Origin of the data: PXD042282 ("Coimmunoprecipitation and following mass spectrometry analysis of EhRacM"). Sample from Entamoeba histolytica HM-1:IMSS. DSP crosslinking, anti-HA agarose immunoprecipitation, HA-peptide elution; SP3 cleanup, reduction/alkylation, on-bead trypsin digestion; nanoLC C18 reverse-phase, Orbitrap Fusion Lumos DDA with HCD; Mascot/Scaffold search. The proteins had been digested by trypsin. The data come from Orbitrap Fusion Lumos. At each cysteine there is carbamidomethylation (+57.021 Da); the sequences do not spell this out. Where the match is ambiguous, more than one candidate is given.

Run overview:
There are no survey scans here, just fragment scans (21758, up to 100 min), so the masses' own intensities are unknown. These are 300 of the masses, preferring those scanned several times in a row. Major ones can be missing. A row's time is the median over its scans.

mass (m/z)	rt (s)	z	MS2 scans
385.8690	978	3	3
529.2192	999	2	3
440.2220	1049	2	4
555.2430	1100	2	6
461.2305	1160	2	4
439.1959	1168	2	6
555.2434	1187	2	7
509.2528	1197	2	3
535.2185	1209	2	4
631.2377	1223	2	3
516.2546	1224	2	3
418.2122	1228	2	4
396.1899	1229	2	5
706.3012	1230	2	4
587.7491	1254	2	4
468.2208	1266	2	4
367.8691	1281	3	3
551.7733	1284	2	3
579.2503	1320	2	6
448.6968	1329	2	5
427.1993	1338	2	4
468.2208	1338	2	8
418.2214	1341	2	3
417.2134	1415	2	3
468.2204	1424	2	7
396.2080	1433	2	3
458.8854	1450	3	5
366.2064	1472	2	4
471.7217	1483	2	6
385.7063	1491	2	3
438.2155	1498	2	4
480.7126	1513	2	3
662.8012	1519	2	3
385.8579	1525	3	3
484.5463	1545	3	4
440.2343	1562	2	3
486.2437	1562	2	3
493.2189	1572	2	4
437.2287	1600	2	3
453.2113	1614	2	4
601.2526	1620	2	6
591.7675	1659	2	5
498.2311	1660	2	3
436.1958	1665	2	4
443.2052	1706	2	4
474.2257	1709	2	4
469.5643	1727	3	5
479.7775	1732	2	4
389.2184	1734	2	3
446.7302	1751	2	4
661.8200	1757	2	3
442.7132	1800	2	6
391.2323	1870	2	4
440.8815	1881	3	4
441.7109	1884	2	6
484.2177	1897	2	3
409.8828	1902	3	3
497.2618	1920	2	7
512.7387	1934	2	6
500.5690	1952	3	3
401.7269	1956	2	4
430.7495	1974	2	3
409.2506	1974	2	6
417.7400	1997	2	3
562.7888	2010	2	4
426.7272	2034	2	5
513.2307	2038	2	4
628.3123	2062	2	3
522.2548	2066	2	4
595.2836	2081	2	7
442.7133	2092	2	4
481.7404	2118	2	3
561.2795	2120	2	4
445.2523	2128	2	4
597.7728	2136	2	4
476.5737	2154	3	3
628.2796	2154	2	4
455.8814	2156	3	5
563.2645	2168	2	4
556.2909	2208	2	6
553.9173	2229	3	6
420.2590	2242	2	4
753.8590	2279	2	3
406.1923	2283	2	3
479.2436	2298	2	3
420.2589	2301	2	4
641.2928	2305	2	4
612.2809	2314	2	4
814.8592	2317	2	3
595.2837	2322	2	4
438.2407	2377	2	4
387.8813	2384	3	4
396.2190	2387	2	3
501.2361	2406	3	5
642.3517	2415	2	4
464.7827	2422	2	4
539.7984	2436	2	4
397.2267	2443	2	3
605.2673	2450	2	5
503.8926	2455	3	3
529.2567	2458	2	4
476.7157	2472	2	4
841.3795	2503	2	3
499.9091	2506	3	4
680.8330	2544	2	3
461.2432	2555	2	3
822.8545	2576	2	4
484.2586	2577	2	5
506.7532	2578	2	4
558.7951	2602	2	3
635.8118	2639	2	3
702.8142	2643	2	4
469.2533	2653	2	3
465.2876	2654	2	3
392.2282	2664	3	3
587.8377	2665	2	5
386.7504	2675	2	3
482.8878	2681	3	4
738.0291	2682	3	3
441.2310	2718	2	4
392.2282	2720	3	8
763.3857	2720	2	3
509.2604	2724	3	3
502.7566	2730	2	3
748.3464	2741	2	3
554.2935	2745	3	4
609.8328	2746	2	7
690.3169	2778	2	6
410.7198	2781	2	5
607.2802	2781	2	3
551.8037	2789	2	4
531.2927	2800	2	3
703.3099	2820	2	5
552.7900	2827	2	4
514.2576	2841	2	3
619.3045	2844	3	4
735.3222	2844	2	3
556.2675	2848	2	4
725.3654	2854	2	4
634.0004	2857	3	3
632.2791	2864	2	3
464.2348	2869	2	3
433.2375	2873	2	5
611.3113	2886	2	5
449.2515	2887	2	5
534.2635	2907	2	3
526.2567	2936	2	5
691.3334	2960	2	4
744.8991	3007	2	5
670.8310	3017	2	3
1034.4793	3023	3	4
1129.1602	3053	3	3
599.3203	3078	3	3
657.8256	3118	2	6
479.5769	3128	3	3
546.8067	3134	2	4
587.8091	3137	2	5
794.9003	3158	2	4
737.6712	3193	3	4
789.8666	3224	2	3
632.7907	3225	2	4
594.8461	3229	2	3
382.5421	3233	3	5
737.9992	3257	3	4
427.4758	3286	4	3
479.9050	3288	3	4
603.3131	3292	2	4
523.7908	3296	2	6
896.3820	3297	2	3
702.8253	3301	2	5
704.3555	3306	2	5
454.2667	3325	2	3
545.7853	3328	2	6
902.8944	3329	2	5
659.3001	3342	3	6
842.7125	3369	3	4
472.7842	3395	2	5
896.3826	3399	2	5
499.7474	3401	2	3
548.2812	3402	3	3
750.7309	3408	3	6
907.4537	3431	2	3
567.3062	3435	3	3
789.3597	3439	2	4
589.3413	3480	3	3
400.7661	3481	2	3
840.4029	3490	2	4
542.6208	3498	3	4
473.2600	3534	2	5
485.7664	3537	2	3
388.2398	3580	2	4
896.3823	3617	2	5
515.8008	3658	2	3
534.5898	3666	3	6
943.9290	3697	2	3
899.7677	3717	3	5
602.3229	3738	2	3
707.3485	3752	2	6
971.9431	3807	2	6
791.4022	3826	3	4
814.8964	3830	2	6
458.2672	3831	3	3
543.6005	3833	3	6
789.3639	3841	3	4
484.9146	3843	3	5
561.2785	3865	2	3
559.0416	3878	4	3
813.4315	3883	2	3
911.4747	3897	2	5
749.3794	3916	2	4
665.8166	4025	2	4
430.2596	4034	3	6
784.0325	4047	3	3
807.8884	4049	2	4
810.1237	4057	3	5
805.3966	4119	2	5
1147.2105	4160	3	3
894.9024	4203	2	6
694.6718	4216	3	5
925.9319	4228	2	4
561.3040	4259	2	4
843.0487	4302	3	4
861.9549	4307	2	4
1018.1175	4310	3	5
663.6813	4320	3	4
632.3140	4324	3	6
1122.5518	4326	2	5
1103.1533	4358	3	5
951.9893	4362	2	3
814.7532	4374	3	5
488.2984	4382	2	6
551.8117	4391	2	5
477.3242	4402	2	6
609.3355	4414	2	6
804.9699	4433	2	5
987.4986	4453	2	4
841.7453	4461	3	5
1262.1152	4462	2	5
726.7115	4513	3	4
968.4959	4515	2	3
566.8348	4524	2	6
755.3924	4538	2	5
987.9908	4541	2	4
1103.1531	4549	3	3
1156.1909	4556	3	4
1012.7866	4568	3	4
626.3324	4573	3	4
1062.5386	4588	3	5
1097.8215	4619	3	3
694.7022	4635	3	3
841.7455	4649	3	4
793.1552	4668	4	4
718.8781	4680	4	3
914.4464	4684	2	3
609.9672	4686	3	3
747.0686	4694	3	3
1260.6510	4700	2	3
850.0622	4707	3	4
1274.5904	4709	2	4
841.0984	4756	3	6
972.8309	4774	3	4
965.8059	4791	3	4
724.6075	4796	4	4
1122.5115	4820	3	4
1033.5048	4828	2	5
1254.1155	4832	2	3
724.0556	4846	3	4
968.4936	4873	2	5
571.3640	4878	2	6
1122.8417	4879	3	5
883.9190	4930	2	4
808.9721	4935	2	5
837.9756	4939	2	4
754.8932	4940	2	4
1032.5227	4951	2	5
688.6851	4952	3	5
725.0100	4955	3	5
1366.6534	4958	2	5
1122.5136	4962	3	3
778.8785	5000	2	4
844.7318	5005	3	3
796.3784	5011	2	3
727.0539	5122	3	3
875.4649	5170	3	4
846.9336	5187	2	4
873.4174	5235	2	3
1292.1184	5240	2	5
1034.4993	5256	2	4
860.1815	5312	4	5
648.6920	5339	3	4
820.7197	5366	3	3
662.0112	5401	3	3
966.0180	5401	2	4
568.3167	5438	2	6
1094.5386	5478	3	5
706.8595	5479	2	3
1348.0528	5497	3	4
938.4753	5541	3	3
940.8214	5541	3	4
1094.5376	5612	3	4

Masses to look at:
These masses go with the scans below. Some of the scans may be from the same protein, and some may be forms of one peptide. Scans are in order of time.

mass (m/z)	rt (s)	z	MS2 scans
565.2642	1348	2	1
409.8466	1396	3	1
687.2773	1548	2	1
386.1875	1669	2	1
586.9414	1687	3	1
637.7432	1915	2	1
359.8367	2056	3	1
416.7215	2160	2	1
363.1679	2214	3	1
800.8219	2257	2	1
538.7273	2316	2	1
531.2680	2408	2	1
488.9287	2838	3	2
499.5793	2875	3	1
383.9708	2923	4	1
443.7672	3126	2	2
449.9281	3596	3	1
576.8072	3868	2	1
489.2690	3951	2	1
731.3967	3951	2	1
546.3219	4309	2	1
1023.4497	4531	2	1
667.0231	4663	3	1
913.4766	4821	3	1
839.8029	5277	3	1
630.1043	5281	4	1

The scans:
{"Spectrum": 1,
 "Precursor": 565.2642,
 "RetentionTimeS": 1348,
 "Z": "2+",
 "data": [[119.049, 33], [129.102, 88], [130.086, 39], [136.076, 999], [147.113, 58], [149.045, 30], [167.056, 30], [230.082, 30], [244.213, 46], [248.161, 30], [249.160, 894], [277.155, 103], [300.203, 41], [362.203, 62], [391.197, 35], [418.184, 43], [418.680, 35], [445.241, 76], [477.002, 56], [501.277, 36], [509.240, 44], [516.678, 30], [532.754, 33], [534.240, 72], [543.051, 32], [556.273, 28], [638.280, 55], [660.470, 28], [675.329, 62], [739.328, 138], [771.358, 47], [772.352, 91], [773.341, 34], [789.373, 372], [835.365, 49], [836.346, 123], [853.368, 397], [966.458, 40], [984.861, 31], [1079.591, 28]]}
Marked peaks:
- y1-H2O, 129.102
- y1-NH3, 130.086
- immonium Y, 136.076
- y1, 147.113
- y2, 248.161
- a2, 249.160
- b2, 277.155
- y3, 362.203
- b3, 391.197
- y7-H2O++, 418.184
- y7-NH3++, 418.680
- y4-CH4SO, 445.241
- y4, 509.240
- y5, 638.280
- y6-CH4SO, 675.329
- y6, 739.328
- y7-CH4SO, 789.373
- y7-H2O, 835.365
- y7-NH3, 836.346
- y7, 853.368
- y8, 966.458
Match: YINTEM(ox)NTK - 0.99
From: phospholipase A2 (EHI_200740, C4M3X9)

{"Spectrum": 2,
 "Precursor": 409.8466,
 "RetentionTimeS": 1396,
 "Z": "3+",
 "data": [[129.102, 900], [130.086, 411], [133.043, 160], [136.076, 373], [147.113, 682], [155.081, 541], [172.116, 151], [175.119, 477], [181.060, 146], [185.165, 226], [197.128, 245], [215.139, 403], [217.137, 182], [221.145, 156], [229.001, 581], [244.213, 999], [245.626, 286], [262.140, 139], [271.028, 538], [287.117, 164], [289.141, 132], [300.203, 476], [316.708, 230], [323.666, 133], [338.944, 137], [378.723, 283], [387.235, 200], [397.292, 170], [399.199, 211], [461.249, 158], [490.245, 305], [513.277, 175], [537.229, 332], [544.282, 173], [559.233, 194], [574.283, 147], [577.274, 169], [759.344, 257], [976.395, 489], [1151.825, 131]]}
Marked peaks:
- y1-H2O, 129.102
- y1-NH3, 130.086
- immonium C(cam), 133.043
- y1, 147.113
- b2, 155.081
- y2, 262.140
- y3, 399.199
- y9++, 537.229
- y4, 559.233
- y6, 759.344
- y8, 976.395
Match: GPPGCSLCHDK - 0.99
From: CXXC-rich protein (EHI_111990, C4M7I1)

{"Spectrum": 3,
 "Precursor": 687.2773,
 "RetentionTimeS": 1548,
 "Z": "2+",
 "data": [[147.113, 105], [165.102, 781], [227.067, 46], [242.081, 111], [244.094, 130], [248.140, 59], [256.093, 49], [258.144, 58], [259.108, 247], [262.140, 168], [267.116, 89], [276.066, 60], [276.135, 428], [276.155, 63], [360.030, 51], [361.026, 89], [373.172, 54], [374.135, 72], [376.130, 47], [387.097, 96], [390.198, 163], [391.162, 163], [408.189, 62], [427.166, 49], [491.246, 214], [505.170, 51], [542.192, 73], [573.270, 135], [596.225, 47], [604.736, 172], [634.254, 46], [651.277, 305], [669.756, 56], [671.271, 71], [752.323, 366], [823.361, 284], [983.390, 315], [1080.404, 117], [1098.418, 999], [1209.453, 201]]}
Marked peaks:
- y1, 147.113
- int. QD, 244.094
- a2, 248.140
- y2-H2O, 258.144
- b2-NH3, 259.108
- int. DC, 276.066
- b2, 276.135
- y2, 276.155
- y3-NH3, 373.172
- b3-NH3, 374.135
- int. CTN, 376.130
- y3, 390.198
- b3, 391.162
- y4, 491.246
- int. CTNE, 505.170
- y10-H2O++, 604.736
- y5-NH3, 634.254
- y5, 651.277
- y6, 752.323
- y7, 823.361
- y8, 983.390
Match: FQDCATCTNEK - 0.99
From: CXXC-rich protein (EHI_111990, C4M7I1)

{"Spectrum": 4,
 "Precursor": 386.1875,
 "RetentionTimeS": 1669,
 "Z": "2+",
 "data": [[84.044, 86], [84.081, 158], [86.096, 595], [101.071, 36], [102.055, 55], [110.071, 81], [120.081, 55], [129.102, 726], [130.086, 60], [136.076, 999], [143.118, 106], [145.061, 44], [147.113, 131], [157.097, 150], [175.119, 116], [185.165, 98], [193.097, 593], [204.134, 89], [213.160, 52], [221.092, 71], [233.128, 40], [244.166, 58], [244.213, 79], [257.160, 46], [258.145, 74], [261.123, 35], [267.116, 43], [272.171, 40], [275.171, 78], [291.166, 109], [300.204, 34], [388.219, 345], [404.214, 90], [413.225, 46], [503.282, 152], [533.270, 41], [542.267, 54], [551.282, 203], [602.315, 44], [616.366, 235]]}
Marked peaks:
- immonium K-NH3, 84.081
- y1-H2O, 129.102
- y1-NH3, 130.086
- immonium Y, 136.076
- int. SG, 145.061
- y1, 147.113
- a2, 193.097
- y2, 204.134
- b2, 221.092
- int. YP-CO, 233.128
- int. YP, 261.123
- y3, 291.166
- y4, 388.219
- y5-H2O, 533.270
- y5, 551.282
Match: GYYPSGK - 0.99
From: CXXC-rich protein (EHI_111990, C4M7I1)

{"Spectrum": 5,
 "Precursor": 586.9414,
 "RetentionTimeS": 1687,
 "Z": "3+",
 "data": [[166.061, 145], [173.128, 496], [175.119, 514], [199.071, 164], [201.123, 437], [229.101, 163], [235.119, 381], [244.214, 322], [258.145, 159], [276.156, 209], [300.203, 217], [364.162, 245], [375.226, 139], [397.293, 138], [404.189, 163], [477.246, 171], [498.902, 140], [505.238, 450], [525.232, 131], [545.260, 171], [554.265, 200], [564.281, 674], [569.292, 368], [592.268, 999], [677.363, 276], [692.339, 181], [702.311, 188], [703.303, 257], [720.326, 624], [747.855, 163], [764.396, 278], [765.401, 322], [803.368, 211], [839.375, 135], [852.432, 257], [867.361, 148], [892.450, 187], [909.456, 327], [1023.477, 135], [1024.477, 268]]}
Marked peaks:
- a2, 173.128
- y1, 175.119
- b2, 201.123
- int. PH, 235.119
- int. PHE, 364.162
- y3, 404.189
- int. PHEL, 477.246
- y4, 505.238
- b5, 564.281
- y5, 592.268
- b6, 677.363
- int. PHELSQ, 692.339
- y6-H2O, 702.311
- y6-NH3, 703.303
- y6, 720.326
- b7, 764.396
- y7-CH4SO, 803.368
- y7, 867.361
- b8, 892.450
Match: VTPHELSQM(ox)QSTNDR - 0.99
From: Protein kinase domain containing protein (EHI_110250, C4LU78)

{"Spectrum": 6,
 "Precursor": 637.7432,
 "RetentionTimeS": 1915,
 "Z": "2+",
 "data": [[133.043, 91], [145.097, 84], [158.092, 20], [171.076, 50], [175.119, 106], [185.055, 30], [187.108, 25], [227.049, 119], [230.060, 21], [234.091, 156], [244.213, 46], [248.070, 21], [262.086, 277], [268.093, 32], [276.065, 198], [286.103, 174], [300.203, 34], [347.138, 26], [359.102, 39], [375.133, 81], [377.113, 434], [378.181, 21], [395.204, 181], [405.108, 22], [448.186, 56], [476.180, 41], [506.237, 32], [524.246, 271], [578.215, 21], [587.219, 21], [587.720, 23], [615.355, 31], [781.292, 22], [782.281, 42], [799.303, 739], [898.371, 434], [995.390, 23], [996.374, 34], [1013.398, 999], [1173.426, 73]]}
Marked peaks:
- immonium C(cam), 133.043
- y1-NH3, 158.092
- y1, 175.119
- a2, 234.091
- int. CD-CO, 248.070
- b2, 262.086
- int. CD, 276.065
- b3-H2O, 359.102
- int. CDV, 375.133
- b3, 377.113
- y3-NH3, 378.181
- y3, 395.204
- int. CDE, 405.108
- a4, 448.186
- b4, 476.180
- y4-H2O, 506.237
- y4, 524.246
- y9-H2O++, 578.215
- y9++, 587.219
- y9++ 13C, 587.720
- y6-H2O, 781.292
- y6-NH3, 782.281
- y6, 799.303
- y7, 898.371
- y8-H2O, 995.390
- y8-NH3, 996.374
- y8, 1013.398
- y9, 1173.426
Match: TCDVCDEGYR - 0.99
From: CXXC-rich protein (EHI_111990, C4M7I1)

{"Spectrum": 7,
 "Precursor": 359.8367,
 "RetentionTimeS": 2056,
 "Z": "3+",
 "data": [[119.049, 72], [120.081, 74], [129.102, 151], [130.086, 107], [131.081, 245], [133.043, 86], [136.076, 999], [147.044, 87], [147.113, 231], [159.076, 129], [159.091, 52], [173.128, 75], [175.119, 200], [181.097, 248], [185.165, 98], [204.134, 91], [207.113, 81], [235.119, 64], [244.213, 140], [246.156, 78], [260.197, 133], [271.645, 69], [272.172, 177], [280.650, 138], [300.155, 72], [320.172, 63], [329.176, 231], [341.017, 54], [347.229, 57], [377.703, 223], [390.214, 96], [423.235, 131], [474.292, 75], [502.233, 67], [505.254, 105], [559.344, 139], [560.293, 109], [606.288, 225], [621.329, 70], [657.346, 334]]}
Marked peaks:
- immonium F, 120.081
- immonium C(cam), 133.043
- immonium Y, 136.076
- y1, 175.119
- int. PH, 235.119
- y4-H2O++, 271.645
- y4++, 280.650
- y5-H2O++, 320.172
- y5++, 329.176
- y6++, 377.703
- y3, 423.235
- y4, 560.293
- y5, 657.346
Match: YCPPHTFR - 0.99
From: CXXC-rich protein (EHI_111990, C4M7I1)

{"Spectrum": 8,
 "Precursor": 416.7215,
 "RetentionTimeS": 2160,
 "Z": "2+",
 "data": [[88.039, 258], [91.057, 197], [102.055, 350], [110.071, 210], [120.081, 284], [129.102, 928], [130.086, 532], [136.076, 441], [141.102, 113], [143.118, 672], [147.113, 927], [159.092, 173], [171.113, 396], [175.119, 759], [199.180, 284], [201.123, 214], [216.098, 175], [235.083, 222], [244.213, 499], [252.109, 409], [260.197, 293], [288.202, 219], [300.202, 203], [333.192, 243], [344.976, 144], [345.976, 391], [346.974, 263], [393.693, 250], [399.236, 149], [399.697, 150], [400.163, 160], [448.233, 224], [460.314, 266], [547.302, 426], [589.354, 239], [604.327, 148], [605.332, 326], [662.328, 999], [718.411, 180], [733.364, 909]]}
Marked peaks:
- immonium D, 88.039
- a2, 143.118
- b2, 171.113
- y1, 175.119
- y2, 288.202
- y3, 448.233
- y4, 547.302
- y5, 662.328
- y6, 733.364
Match: VADVCLR - 0.98
From: phospholipase A2 (EHI_200740, C4M3X9)

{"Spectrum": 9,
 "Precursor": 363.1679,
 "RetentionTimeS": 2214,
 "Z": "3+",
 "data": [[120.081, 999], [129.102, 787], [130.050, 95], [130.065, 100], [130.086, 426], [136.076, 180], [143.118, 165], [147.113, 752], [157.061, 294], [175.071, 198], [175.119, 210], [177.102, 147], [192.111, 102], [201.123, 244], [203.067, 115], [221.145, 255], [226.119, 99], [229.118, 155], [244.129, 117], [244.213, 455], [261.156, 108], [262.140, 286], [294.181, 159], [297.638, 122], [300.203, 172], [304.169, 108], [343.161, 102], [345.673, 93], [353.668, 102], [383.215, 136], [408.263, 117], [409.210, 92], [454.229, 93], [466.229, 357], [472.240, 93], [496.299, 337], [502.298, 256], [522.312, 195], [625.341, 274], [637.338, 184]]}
Marked peaks:
- immonium F, 120.081
- y1-H2O, 129.102
- y1-NH3, 130.086
- y1, 147.113
- y2-H2O, 244.129
- y2, 262.140
- y3, 409.210
- y4, 466.229
Match: CKEGFGFDK - 0.90
From: CXXC-rich protein (EHI_111990, C4M7I1)

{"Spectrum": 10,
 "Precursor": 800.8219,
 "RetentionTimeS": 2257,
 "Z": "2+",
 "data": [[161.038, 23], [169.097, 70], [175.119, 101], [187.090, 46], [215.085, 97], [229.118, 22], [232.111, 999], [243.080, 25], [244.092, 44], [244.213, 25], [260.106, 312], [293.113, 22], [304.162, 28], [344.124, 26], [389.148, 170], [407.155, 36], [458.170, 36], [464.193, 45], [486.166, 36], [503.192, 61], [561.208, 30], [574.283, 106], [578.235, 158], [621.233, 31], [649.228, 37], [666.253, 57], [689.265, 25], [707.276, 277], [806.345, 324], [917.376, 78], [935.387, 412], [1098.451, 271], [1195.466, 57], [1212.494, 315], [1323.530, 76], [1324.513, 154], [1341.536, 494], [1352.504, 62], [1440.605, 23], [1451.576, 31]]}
Marked peaks:
- y1, 175.119
- int. VE, 229.118
- a2, 232.111
- int. EN, 244.092
- b2, 260.106
- int. YE, 293.113
- y2, 304.162
- b3, 389.148
- int. ENY, 407.155
- y3, 464.193
- b4-NH3, 486.166
- b4, 503.192
- y4-NH3, 561.208
- y4, 578.235
- b5-NH3, 649.228
- b5, 666.253
- y5-H2O, 689.265
- y5, 707.276
- y6, 806.345
- y7-H2O, 917.376
- y7, 935.387
- y8, 1098.451
- y9-NH3, 1195.466
- y9, 1212.494
- y10-H2O, 1323.530
- y10-NH3, 1324.513
- y10, 1341.536
- y11, 1440.605
Match: CVENYEVENCER - 0.99
From: CXXC-rich protein (EHI_111990, C4M7I1)

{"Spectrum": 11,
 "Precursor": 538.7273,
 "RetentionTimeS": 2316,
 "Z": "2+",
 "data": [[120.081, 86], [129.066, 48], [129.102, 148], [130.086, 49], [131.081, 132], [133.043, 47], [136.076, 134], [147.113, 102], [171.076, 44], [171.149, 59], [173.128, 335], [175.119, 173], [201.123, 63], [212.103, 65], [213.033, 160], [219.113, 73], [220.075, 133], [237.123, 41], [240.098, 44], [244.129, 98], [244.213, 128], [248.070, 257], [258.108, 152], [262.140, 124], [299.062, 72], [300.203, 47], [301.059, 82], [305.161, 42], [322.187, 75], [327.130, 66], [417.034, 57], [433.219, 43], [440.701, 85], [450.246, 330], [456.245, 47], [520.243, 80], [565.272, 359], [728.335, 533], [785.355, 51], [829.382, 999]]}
Marked peaks:
- immonium F, 120.081
- immonium C(cam), 133.043
- immonium Y, 136.076
- y1, 175.119
- a2, 220.075
- b2, 248.070
- y2-NH3, 305.161
- y2, 322.187
- y3-NH3, 433.219
- y3, 450.246
- y4, 565.272
- y5, 728.335
- y6, 829.382
Match: SCTYDQFR - 0.99
From: CXXC-rich protein (EHI_111990, C4M7I1)

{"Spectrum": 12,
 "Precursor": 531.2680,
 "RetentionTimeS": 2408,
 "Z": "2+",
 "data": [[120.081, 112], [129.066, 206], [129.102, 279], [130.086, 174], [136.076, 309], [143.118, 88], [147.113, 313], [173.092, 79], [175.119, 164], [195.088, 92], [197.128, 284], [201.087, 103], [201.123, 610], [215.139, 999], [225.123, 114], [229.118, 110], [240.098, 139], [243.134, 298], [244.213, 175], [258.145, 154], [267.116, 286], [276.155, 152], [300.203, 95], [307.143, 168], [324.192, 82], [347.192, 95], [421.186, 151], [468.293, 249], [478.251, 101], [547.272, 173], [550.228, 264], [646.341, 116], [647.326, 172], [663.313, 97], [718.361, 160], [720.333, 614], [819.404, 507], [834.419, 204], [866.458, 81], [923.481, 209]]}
Marked peaks:
- y1-H2O, 129.102
- y1-NH3, 130.086
- y1, 147.113
- a2, 215.139
- b2-H2O, 225.123
- b2, 243.134
- y2, 307.143
- b3-H2O, 324.192
- y3, 421.186
- y4, 550.228
- y5, 663.313
- y6, 720.333
- y7, 819.404
Match: EIVGIENCK - 0.99
From: CXXC-rich protein (EHI_111990, C4M7I1)

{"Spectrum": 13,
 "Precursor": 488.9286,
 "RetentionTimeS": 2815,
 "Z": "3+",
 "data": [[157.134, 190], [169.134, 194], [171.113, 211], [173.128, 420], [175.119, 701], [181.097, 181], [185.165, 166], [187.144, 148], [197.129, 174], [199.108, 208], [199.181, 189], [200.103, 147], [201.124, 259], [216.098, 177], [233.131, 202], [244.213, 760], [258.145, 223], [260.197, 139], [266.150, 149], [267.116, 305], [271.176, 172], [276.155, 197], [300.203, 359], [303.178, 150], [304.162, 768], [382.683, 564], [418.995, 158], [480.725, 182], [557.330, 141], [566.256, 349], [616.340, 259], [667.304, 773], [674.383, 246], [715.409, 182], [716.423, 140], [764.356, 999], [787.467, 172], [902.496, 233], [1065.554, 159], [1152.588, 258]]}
Marked peaks:
- a2, 157.134
- y5, 674.383
- y6, 787.467
- y7, 902.496
- y8, 1065.554
- y9, 1152.588
Match: IAQSYDLEEIRK - 0.90
From: phospholipase A2 (EHI_200740, C4M3X9)

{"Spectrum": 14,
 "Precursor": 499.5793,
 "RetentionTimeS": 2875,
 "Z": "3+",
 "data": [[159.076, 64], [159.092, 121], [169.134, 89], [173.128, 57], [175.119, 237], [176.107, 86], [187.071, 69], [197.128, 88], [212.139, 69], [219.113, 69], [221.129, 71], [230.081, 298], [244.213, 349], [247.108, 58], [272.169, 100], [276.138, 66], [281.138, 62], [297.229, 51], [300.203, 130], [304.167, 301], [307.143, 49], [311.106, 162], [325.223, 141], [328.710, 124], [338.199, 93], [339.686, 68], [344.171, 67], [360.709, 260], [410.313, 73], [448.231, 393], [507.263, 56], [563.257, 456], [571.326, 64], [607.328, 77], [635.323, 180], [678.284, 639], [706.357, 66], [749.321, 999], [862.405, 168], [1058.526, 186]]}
Marked peaks:
- int. AD-CO, 159.076
- immonium W, 159.092
- int. PV-CO, 169.134
- y1, 175.119
- int. AD, 187.071
- int. PV, 197.128
- b2-CH4SO, 247.108
- int. M(ox)K, 276.138
- b2, 311.106
- int. KPV, 325.223
- y2-NH3, 344.171
- y3, 448.231
- y4, 563.257
- b5-CH4SO, 571.326
- a5, 607.328
- b5, 635.323
- y5, 678.284
- y6, 749.321
- y7, 862.405
- y9, 1058.526
Match: YM(ox)KPVIADDSWR - 0.99
From: CXXC-rich protein (EHI_111990, C4M7I1)

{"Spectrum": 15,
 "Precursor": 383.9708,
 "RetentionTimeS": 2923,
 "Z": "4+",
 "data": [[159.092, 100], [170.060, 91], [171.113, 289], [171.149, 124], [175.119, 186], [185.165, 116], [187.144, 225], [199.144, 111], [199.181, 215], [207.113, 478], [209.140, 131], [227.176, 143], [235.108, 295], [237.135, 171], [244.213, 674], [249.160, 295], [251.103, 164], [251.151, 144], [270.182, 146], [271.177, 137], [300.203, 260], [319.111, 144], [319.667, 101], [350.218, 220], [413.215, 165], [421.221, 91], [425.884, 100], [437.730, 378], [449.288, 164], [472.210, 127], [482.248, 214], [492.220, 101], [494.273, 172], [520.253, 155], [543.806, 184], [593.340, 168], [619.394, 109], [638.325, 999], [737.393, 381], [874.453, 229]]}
Marked peaks:
- int. AV, 171.113
- int. VV-CO, 171.149
- int. VV, 199.144
- y3++, 207.113
- int. HV-CO, 209.140
- int. YA, 235.108
- int. HV, 237.135
- a2, 249.160
- int. IH, 251.151
- int. AVV, 270.182
- y5++, 319.667
- int. VIH, 350.218
- y3, 413.215
- y7++, 437.730
- int. VVIH, 449.288
- int. PQHE, 492.220
- y8++, 494.273
- y9++, 543.806
- y10++, 593.340
- y5, 638.325
- y6, 737.393
- y7, 874.453
Match: IYAVVIHVPQHEK - 0.99
From: CXXC-rich protein (EHI_111990, C4M7I1)

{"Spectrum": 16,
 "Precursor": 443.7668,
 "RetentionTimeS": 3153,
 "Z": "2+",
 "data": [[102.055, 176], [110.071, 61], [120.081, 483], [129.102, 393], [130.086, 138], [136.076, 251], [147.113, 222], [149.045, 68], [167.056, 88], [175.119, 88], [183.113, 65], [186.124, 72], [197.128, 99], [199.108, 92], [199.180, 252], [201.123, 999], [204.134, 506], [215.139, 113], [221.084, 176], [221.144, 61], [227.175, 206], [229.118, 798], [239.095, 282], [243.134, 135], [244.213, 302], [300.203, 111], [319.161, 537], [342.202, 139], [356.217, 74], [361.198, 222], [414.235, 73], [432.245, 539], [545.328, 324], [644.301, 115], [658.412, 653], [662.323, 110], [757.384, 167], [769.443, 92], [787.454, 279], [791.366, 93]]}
Marked peaks:
- immonium E, 102.055
- y1-H2O, 129.102
- y1-NH3, 130.086
- y1, 147.113
- y2-H2O, 186.124
- int. LI-CO, 199.180
- a2, 201.123
- y2, 204.134
- int. EL-CO, 215.139
- int. LI, 227.175
- b2, 229.118
- int. EL, 243.134
- y3, 319.161
- b3, 342.202
- int. ELI, 356.217
- y4-H2O, 414.235
- y4, 432.245
- y5, 545.328
- y6, 658.412
- y7-H2O, 769.443
- y7, 787.454
Match: VELIIDGK - 0.99
From: CXXC-rich protein (EHI_111990, C4M7I1)

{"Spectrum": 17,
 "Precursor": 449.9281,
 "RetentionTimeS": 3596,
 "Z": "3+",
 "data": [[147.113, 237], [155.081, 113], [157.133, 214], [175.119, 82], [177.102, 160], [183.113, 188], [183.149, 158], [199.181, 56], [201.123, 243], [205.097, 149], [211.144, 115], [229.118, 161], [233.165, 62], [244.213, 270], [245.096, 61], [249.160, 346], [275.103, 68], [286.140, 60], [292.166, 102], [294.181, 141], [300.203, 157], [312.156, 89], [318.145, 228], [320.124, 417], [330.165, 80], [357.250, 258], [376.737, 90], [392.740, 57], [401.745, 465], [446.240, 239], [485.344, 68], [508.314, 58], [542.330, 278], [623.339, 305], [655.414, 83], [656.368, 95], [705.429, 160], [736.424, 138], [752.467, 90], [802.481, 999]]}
Marked peaks:
- y1, 147.113
- a2, 201.123
- b2, 229.118
- b3, 286.140
- int. PGY, 318.145
- int. DGF, 320.124
- y3, 357.250
- y7++, 401.745
- int. PGYK, 446.240
- y4, 485.344
- y6, 705.429
- y7, 802.481
Match: LDGFIPGYKPLK - 0.99
From: CXXC-rich protein (EHI_111990, C4M7I1)

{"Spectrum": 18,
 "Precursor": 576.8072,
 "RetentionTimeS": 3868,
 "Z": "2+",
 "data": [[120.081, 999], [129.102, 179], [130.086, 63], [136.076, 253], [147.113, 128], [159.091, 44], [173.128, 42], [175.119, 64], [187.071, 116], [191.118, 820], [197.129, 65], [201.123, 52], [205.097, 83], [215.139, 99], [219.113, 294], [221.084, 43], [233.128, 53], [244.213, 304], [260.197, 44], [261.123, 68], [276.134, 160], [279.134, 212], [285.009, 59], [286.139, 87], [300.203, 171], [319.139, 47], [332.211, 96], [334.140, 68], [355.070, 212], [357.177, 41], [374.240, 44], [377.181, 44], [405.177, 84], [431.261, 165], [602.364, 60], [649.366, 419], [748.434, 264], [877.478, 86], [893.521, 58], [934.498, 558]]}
Marked peaks:
- immonium F, 120.081
- y1-H2O, 129.102
- y1-NH3, 130.086
- y1, 147.113
- int. GE, 187.071
- a2, 191.118
- int. FG, 205.097
- b2, 219.113
- y2, 260.197
- b3, 276.134
- int. GEV, 286.139
- int. FGN, 319.139
- int. FGE, 334.140
- int. GEVA, 357.177
- y3, 374.240
- a4, 377.181
- b4, 405.177
- y4, 431.261
- y6, 649.366
- y7, 748.434
- y8, 877.478
- y9, 934.498
Match: AFGEVAFGNLK - 0.99
From: phospholipase A2 (EHI_200740, C4M3X9)

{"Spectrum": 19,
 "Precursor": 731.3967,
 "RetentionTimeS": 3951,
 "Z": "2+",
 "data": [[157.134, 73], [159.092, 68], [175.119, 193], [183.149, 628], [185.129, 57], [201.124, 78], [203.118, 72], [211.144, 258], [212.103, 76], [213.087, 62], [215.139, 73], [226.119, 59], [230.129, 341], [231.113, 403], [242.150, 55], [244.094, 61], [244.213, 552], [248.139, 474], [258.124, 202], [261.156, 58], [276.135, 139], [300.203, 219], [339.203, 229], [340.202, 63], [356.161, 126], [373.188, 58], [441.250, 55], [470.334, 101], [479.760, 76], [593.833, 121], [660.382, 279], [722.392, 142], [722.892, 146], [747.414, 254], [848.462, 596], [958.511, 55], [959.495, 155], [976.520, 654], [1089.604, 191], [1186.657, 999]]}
Marked peaks:
- y1, 175.119
- int. PI-CO, 183.149
- int. PI, 211.144
- int. PQ, 226.119
- int. IQ, 242.150
- a2, 248.139
- b2-H2O, 258.124
- b2, 276.135
- int. PIQ, 339.203
- b3-NH3, 356.161
- b3, 373.188
- y8-H2O++, 479.760
- y10++, 593.833
- y5, 660.382
- prec-H2O++, 722.392
- prec-H2O++ 13C, 722.892
- y6, 747.414
- y7, 848.462
- y8-H2O, 958.511
- y8-NH3, 959.495
- y8, 976.520
- y9, 1089.604
- y10, 1186.657
Match: QFPIQTSPQFIR - 0.99
From: phospholipase A2 (EHI_200740, C4M3X9)

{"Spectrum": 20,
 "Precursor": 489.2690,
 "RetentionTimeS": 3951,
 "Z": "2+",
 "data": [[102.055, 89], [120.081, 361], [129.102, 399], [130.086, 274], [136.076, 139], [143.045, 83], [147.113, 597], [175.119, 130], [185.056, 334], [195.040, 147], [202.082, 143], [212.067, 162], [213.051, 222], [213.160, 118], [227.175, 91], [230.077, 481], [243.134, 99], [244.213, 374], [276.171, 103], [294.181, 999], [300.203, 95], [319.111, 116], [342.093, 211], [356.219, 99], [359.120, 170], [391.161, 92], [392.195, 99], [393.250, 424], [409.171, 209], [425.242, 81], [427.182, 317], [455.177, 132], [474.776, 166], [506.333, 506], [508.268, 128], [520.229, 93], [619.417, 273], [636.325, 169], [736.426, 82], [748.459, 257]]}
Marked peaks:
- immonium E, 102.055
- immonium F, 120.081
- y1-H2O, 129.102
- y1-NH3, 130.086
- y1, 147.113
- int. NEF, 391.161
- y3, 393.250
- y5, 636.325
Match: LDLNEFVK - 0.50 or DNDLILFK - 0.15 or something else - 0.35
More than one sequence is compatible with the scan.
From: RBR-type E3 ubiquitin transferase (EHI_080850, C4MAD3), if the peptide is right

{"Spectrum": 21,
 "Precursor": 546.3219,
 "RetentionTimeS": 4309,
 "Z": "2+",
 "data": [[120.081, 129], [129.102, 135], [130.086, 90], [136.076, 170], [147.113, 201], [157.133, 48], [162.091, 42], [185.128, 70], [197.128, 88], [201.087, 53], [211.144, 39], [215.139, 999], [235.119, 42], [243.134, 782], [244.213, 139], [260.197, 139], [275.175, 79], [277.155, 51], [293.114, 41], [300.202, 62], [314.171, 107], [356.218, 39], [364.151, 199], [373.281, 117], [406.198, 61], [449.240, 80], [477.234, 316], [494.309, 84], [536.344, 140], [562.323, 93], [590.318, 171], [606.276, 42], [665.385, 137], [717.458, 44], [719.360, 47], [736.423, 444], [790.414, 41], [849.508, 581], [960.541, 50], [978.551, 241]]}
Marked peaks:
- y1-H2O, 129.102
- y1-NH3, 130.086
- immonium Y, 136.076
- y1, 147.113
- int. IA-CO, 157.133
- int. IA, 185.128
- int. AE, 201.087
- a2, 215.139
- b2, 243.134
- y2, 260.197
- int. YL, 277.155
- int. EY, 293.114
- int. EIA, 314.171
- b3, 356.218
- int. AEY, 364.151
- y3, 373.281
- int. EYL, 406.198
- int. IAEY, 477.234
- y4, 536.344
- y5, 665.385
- b6, 719.360
- y6, 736.423
- y7, 849.508
- y8-H2O, 960.541
- y8, 978.551
Match: LEIAEYLIK - 0.99
From: phospholipase A2 (EHI_200740, C4M3X9)

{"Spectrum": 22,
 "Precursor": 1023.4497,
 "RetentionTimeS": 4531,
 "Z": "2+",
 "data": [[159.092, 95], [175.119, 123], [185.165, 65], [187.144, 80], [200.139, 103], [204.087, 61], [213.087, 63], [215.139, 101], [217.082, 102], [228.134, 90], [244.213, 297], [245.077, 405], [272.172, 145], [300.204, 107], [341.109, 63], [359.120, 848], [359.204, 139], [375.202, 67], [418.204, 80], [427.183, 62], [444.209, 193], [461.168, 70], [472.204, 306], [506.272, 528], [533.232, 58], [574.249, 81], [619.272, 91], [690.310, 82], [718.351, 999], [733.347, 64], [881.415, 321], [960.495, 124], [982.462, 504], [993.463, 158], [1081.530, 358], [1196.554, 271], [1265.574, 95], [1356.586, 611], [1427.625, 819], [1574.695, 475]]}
Marked peaks:
- y1, 175.119
- int. NL-CO, 200.139
- int. PD, 213.087
- a2, 217.082
- int. NL, 228.134
- b2, 245.077
- y2, 272.172
- b3-H2O, 341.109
- b3, 359.120
- y3, 359.204
- int. NLF, 375.202
- a4, 444.209
- b4, 472.204
- y4, 506.272
- b5, 619.272
- b6, 690.310
- y6, 718.351
- y7, 881.415
- y8, 982.462
- y9, 1081.530
- y10, 1196.554
- y11, 1356.586
- y12, 1427.625
- y13, 1574.695
Match: DENLFACDVTYPDFSPR - 0.99
From: CXXC-rich protein (EHI_111990, C4M7I1)

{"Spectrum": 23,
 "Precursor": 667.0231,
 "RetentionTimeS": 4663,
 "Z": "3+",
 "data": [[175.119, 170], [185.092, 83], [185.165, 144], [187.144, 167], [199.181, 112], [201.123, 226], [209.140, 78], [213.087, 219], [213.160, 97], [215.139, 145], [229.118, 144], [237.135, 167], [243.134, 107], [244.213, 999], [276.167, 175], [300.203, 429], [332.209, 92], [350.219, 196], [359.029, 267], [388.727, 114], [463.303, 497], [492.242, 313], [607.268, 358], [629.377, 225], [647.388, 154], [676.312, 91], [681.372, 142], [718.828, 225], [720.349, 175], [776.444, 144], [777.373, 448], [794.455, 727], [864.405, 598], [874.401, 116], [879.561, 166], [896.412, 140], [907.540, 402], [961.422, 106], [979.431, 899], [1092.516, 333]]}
Marked peaks:
- y1, 175.119
- int. PS, 185.092
- int. VL-CO, 185.165
- int. ID-CO, 201.123
- a2, 209.140
- int. VL, 213.160
- int. ID, 229.118
- b2, 237.135
- y2, 276.167
- b3-H2O, 332.209
- b3, 350.219
- b7-H2O++, 388.727
- b4, 463.303
- y4, 492.242
- y5, 607.268
- b6-H2O, 629.377
- b6, 647.388
- y6, 720.349
- b7-H2O, 776.444
- y7, 777.373
- b7, 794.455
- y8, 864.405
- b8, 907.540
- y9-H2O, 961.422
- y9, 979.431
- y10, 1092.516
Match: HVLIPSFLIDSGIDSETR - 0.99
From: phospholipase A2 (EHI_200740, C4M3X9)

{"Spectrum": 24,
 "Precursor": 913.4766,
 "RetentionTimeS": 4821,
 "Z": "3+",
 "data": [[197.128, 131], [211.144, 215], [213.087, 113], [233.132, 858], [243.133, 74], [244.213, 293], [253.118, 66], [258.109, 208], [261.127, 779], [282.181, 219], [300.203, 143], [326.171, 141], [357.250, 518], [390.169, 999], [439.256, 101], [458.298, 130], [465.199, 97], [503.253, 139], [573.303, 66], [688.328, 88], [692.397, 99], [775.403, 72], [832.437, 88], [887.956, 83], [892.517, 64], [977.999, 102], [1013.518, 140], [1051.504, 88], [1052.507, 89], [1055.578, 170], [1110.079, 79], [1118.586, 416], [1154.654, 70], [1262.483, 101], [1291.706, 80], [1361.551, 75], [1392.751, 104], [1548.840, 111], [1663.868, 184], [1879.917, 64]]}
Marked peaks:
- b2-CH4SO, 197.128
- int. LP, 211.144
- a2, 233.132
- int. IE, 243.133
- b2, 261.127
- int. PLA, 282.181
- b3-CH4SO, 326.171
- y3, 357.250
- b3, 390.169
- b4-CH4SO, 439.256
- y4, 458.298
- b4, 503.253
- int. PLAYQ, 573.303
- int. PLAYQN(deam), 688.328
- y6, 692.397
- y15++, 832.437
- y16-NH3++, 887.956
- y8, 892.517
- y17++, 977.999
- y18++, 1013.518
- y9, 1055.578
- y20-NH3++, 1110.079
- y20++, 1118.586
- y10, 1154.654
- y11, 1291.706
- y12, 1392.751
- y14, 1548.840
- y15, 1663.868
Match: M(ox)IELPLAYQN(deam)GVTHVYSIAYTPLK - 0.98
From: CXXC-rich protein (EHI_111990, C4M7I1)

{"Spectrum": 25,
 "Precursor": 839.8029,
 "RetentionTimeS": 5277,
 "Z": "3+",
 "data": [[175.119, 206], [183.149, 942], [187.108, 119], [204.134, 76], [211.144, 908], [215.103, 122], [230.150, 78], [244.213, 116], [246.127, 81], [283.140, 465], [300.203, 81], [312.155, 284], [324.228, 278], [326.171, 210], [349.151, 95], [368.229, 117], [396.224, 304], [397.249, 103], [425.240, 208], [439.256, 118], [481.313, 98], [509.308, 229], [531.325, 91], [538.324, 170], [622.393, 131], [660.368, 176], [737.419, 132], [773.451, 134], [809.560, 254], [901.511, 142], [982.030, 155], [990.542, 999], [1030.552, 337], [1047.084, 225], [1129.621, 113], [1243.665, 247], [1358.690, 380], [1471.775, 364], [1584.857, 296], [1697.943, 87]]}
Marked peaks:
- y1, 175.119
- int. PI-CO, 183.149
- a2, 187.108
- int. PI, 211.144
- b2, 215.103
- int. PGQ, 283.140
- b3, 312.155
- int. PIL, 324.228
- int. DPI, 326.171
- int. LPGQ, 396.224
- b4, 425.240
- int. DPIL, 439.256
- int. PGQIL, 509.308
- y4, 531.325
- b5, 538.324
- int. PGQILL, 622.393
- y5, 660.368
- y6, 773.451
- y7, 901.511
- y17-NH3++, 982.030
- y17++, 990.542
- y8, 1030.552
- y18++, 1047.084
- y9, 1129.621
- y10, 1243.665
- y11, 1358.690
- y12, 1471.775
- y13, 1584.857
- y14, 1697.943
Match: VDPILPGQILLDNVEQIEEVKR - 0.99
From: phospholipase A2 (EHI_200740, C4M3X9)

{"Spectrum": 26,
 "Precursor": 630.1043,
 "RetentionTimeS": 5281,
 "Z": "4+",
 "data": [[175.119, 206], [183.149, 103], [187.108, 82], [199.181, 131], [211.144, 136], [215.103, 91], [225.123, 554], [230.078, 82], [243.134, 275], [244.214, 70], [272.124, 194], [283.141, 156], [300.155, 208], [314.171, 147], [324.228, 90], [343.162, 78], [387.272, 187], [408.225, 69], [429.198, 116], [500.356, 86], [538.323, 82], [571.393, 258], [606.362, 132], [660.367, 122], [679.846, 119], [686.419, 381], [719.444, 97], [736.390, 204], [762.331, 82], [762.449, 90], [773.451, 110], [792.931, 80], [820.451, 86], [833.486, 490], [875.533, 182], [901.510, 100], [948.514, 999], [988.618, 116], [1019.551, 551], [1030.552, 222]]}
The same neutral mass as scan 25, in a different charge state and at about the same time. Recurring here: that scan's b2, b5, y1, y5, y6, y7 and y8.
Marked peaks:
- y1, 175.119
- a2, 187.108
- b2, 215.103
- b5, 538.323
- y5, 660.367
- y11++, 679.846
- y12++, 736.390
- y6, 773.451
- y13++, 792.931
- b8, 820.451
- y7, 901.510
- y8, 1030.552
Match: VDPILPGQILLDNVEQIEEVKR - 0.99
From: phospholipase A2 (EHI_200740, C4M3X9)

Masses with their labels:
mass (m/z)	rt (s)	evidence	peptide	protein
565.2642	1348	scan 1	YINTEM(ox)NTK	phospholipase A2 (C4M3X9)
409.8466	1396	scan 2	GPPGCSLCHDK	CXXC-rich protein (C4M7I1)
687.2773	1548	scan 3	FQDCATCTNEK	CXXC-rich protein (C4M7I1)
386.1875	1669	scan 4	GYYPSGK	CXXC-rich protein (C4M7I1)
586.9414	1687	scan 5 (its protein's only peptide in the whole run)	VTPHELSQM(ox)QSTNDR	Protein kinase domain containing protein (C4LU78) (rests on one peptide)
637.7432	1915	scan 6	TCDVCDEGYR	CXXC-rich protein (C4M7I1)
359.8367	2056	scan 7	YCPPHTFR	CXXC-rich protein (C4M7I1)
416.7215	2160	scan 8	VADVCLR	phospholipase A2 (C4M3X9)
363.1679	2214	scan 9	CKEGFGFDK	CXXC-rich protein (C4M7I1)
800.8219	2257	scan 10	CVENYEVENCER	CXXC-rich protein (C4M7I1)
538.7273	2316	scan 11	SCTYDQFR	CXXC-rich protein (C4M7I1)
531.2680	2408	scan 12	EIVGIENCK	CXXC-rich protein (C4M7I1)
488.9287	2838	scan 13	IAQSYDLEEIRK	phospholipase A2 (C4M3X9)
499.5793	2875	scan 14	YM(ox)KPVIADDSWR	CXXC-rich protein (C4M7I1)
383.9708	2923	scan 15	IYAVVIHVPQHEK	CXXC-rich protein (C4M7I1)
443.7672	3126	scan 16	VELIIDGK	CXXC-rich protein (C4M7I1)
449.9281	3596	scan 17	LDGFIPGYKPLK	CXXC-rich protein (C4M7I1)
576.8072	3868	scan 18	AFGEVAFGNLK	phospholipase A2 (C4M3X9)
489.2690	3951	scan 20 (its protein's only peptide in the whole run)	LDLNEFVK (only a guess)	RBR-type E3 ubiquitin transferase (C4MAD3), if the peptide is right (rests on one peptide)
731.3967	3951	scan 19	QFPIQTSPQFIR	phospholipase A2 (C4M3X9)
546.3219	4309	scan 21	LEIAEYLIK	phospholipase A2 (C4M3X9)
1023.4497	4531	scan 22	DENLFACDVTYPDFSPR	CXXC-rich protein (C4M7I1)
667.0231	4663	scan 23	HVLIPSFLIDSGIDSETR	phospholipase A2 (C4M3X9)
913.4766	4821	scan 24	M(ox)IELPLAYQN(deam)GVTHVYSIAYTPLK	CXXC-rich protein (C4M7I1)
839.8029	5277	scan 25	VDPILPGQILLDNVEQIEEVKR	phospholipase A2 (C4M3X9)
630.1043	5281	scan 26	VDPILPGQILLDNVEQIEEVKR	phospholipase A2 (C4M3X9)

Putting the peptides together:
- Scans 1, 8, 13, 18, 19, 21, 23, 25 and 26: 8 peptides of phospholipase A2 (EHI_200740, C4M3X9). These scans cover residues 17-25, 36-47, 92-100, 422-432, 439-456, 475-481 and 585-618 of its 625 residues.
- Scans 2, 3, 4, 6, 7, 9, 10, 11, 12, 14, 15, 16, 17, 22 and 24: 15 peptides of CXXC-rich protein (EHI_111990, C4M7I1). These scans cover residues 67-78, 131-142, 218-234, 256-268, 272-303, 357-366, 442-452, 491-498, 542-548, 582-593, 603-611, 678-688, 779-786 and 1024-1032 of its 1179 residues.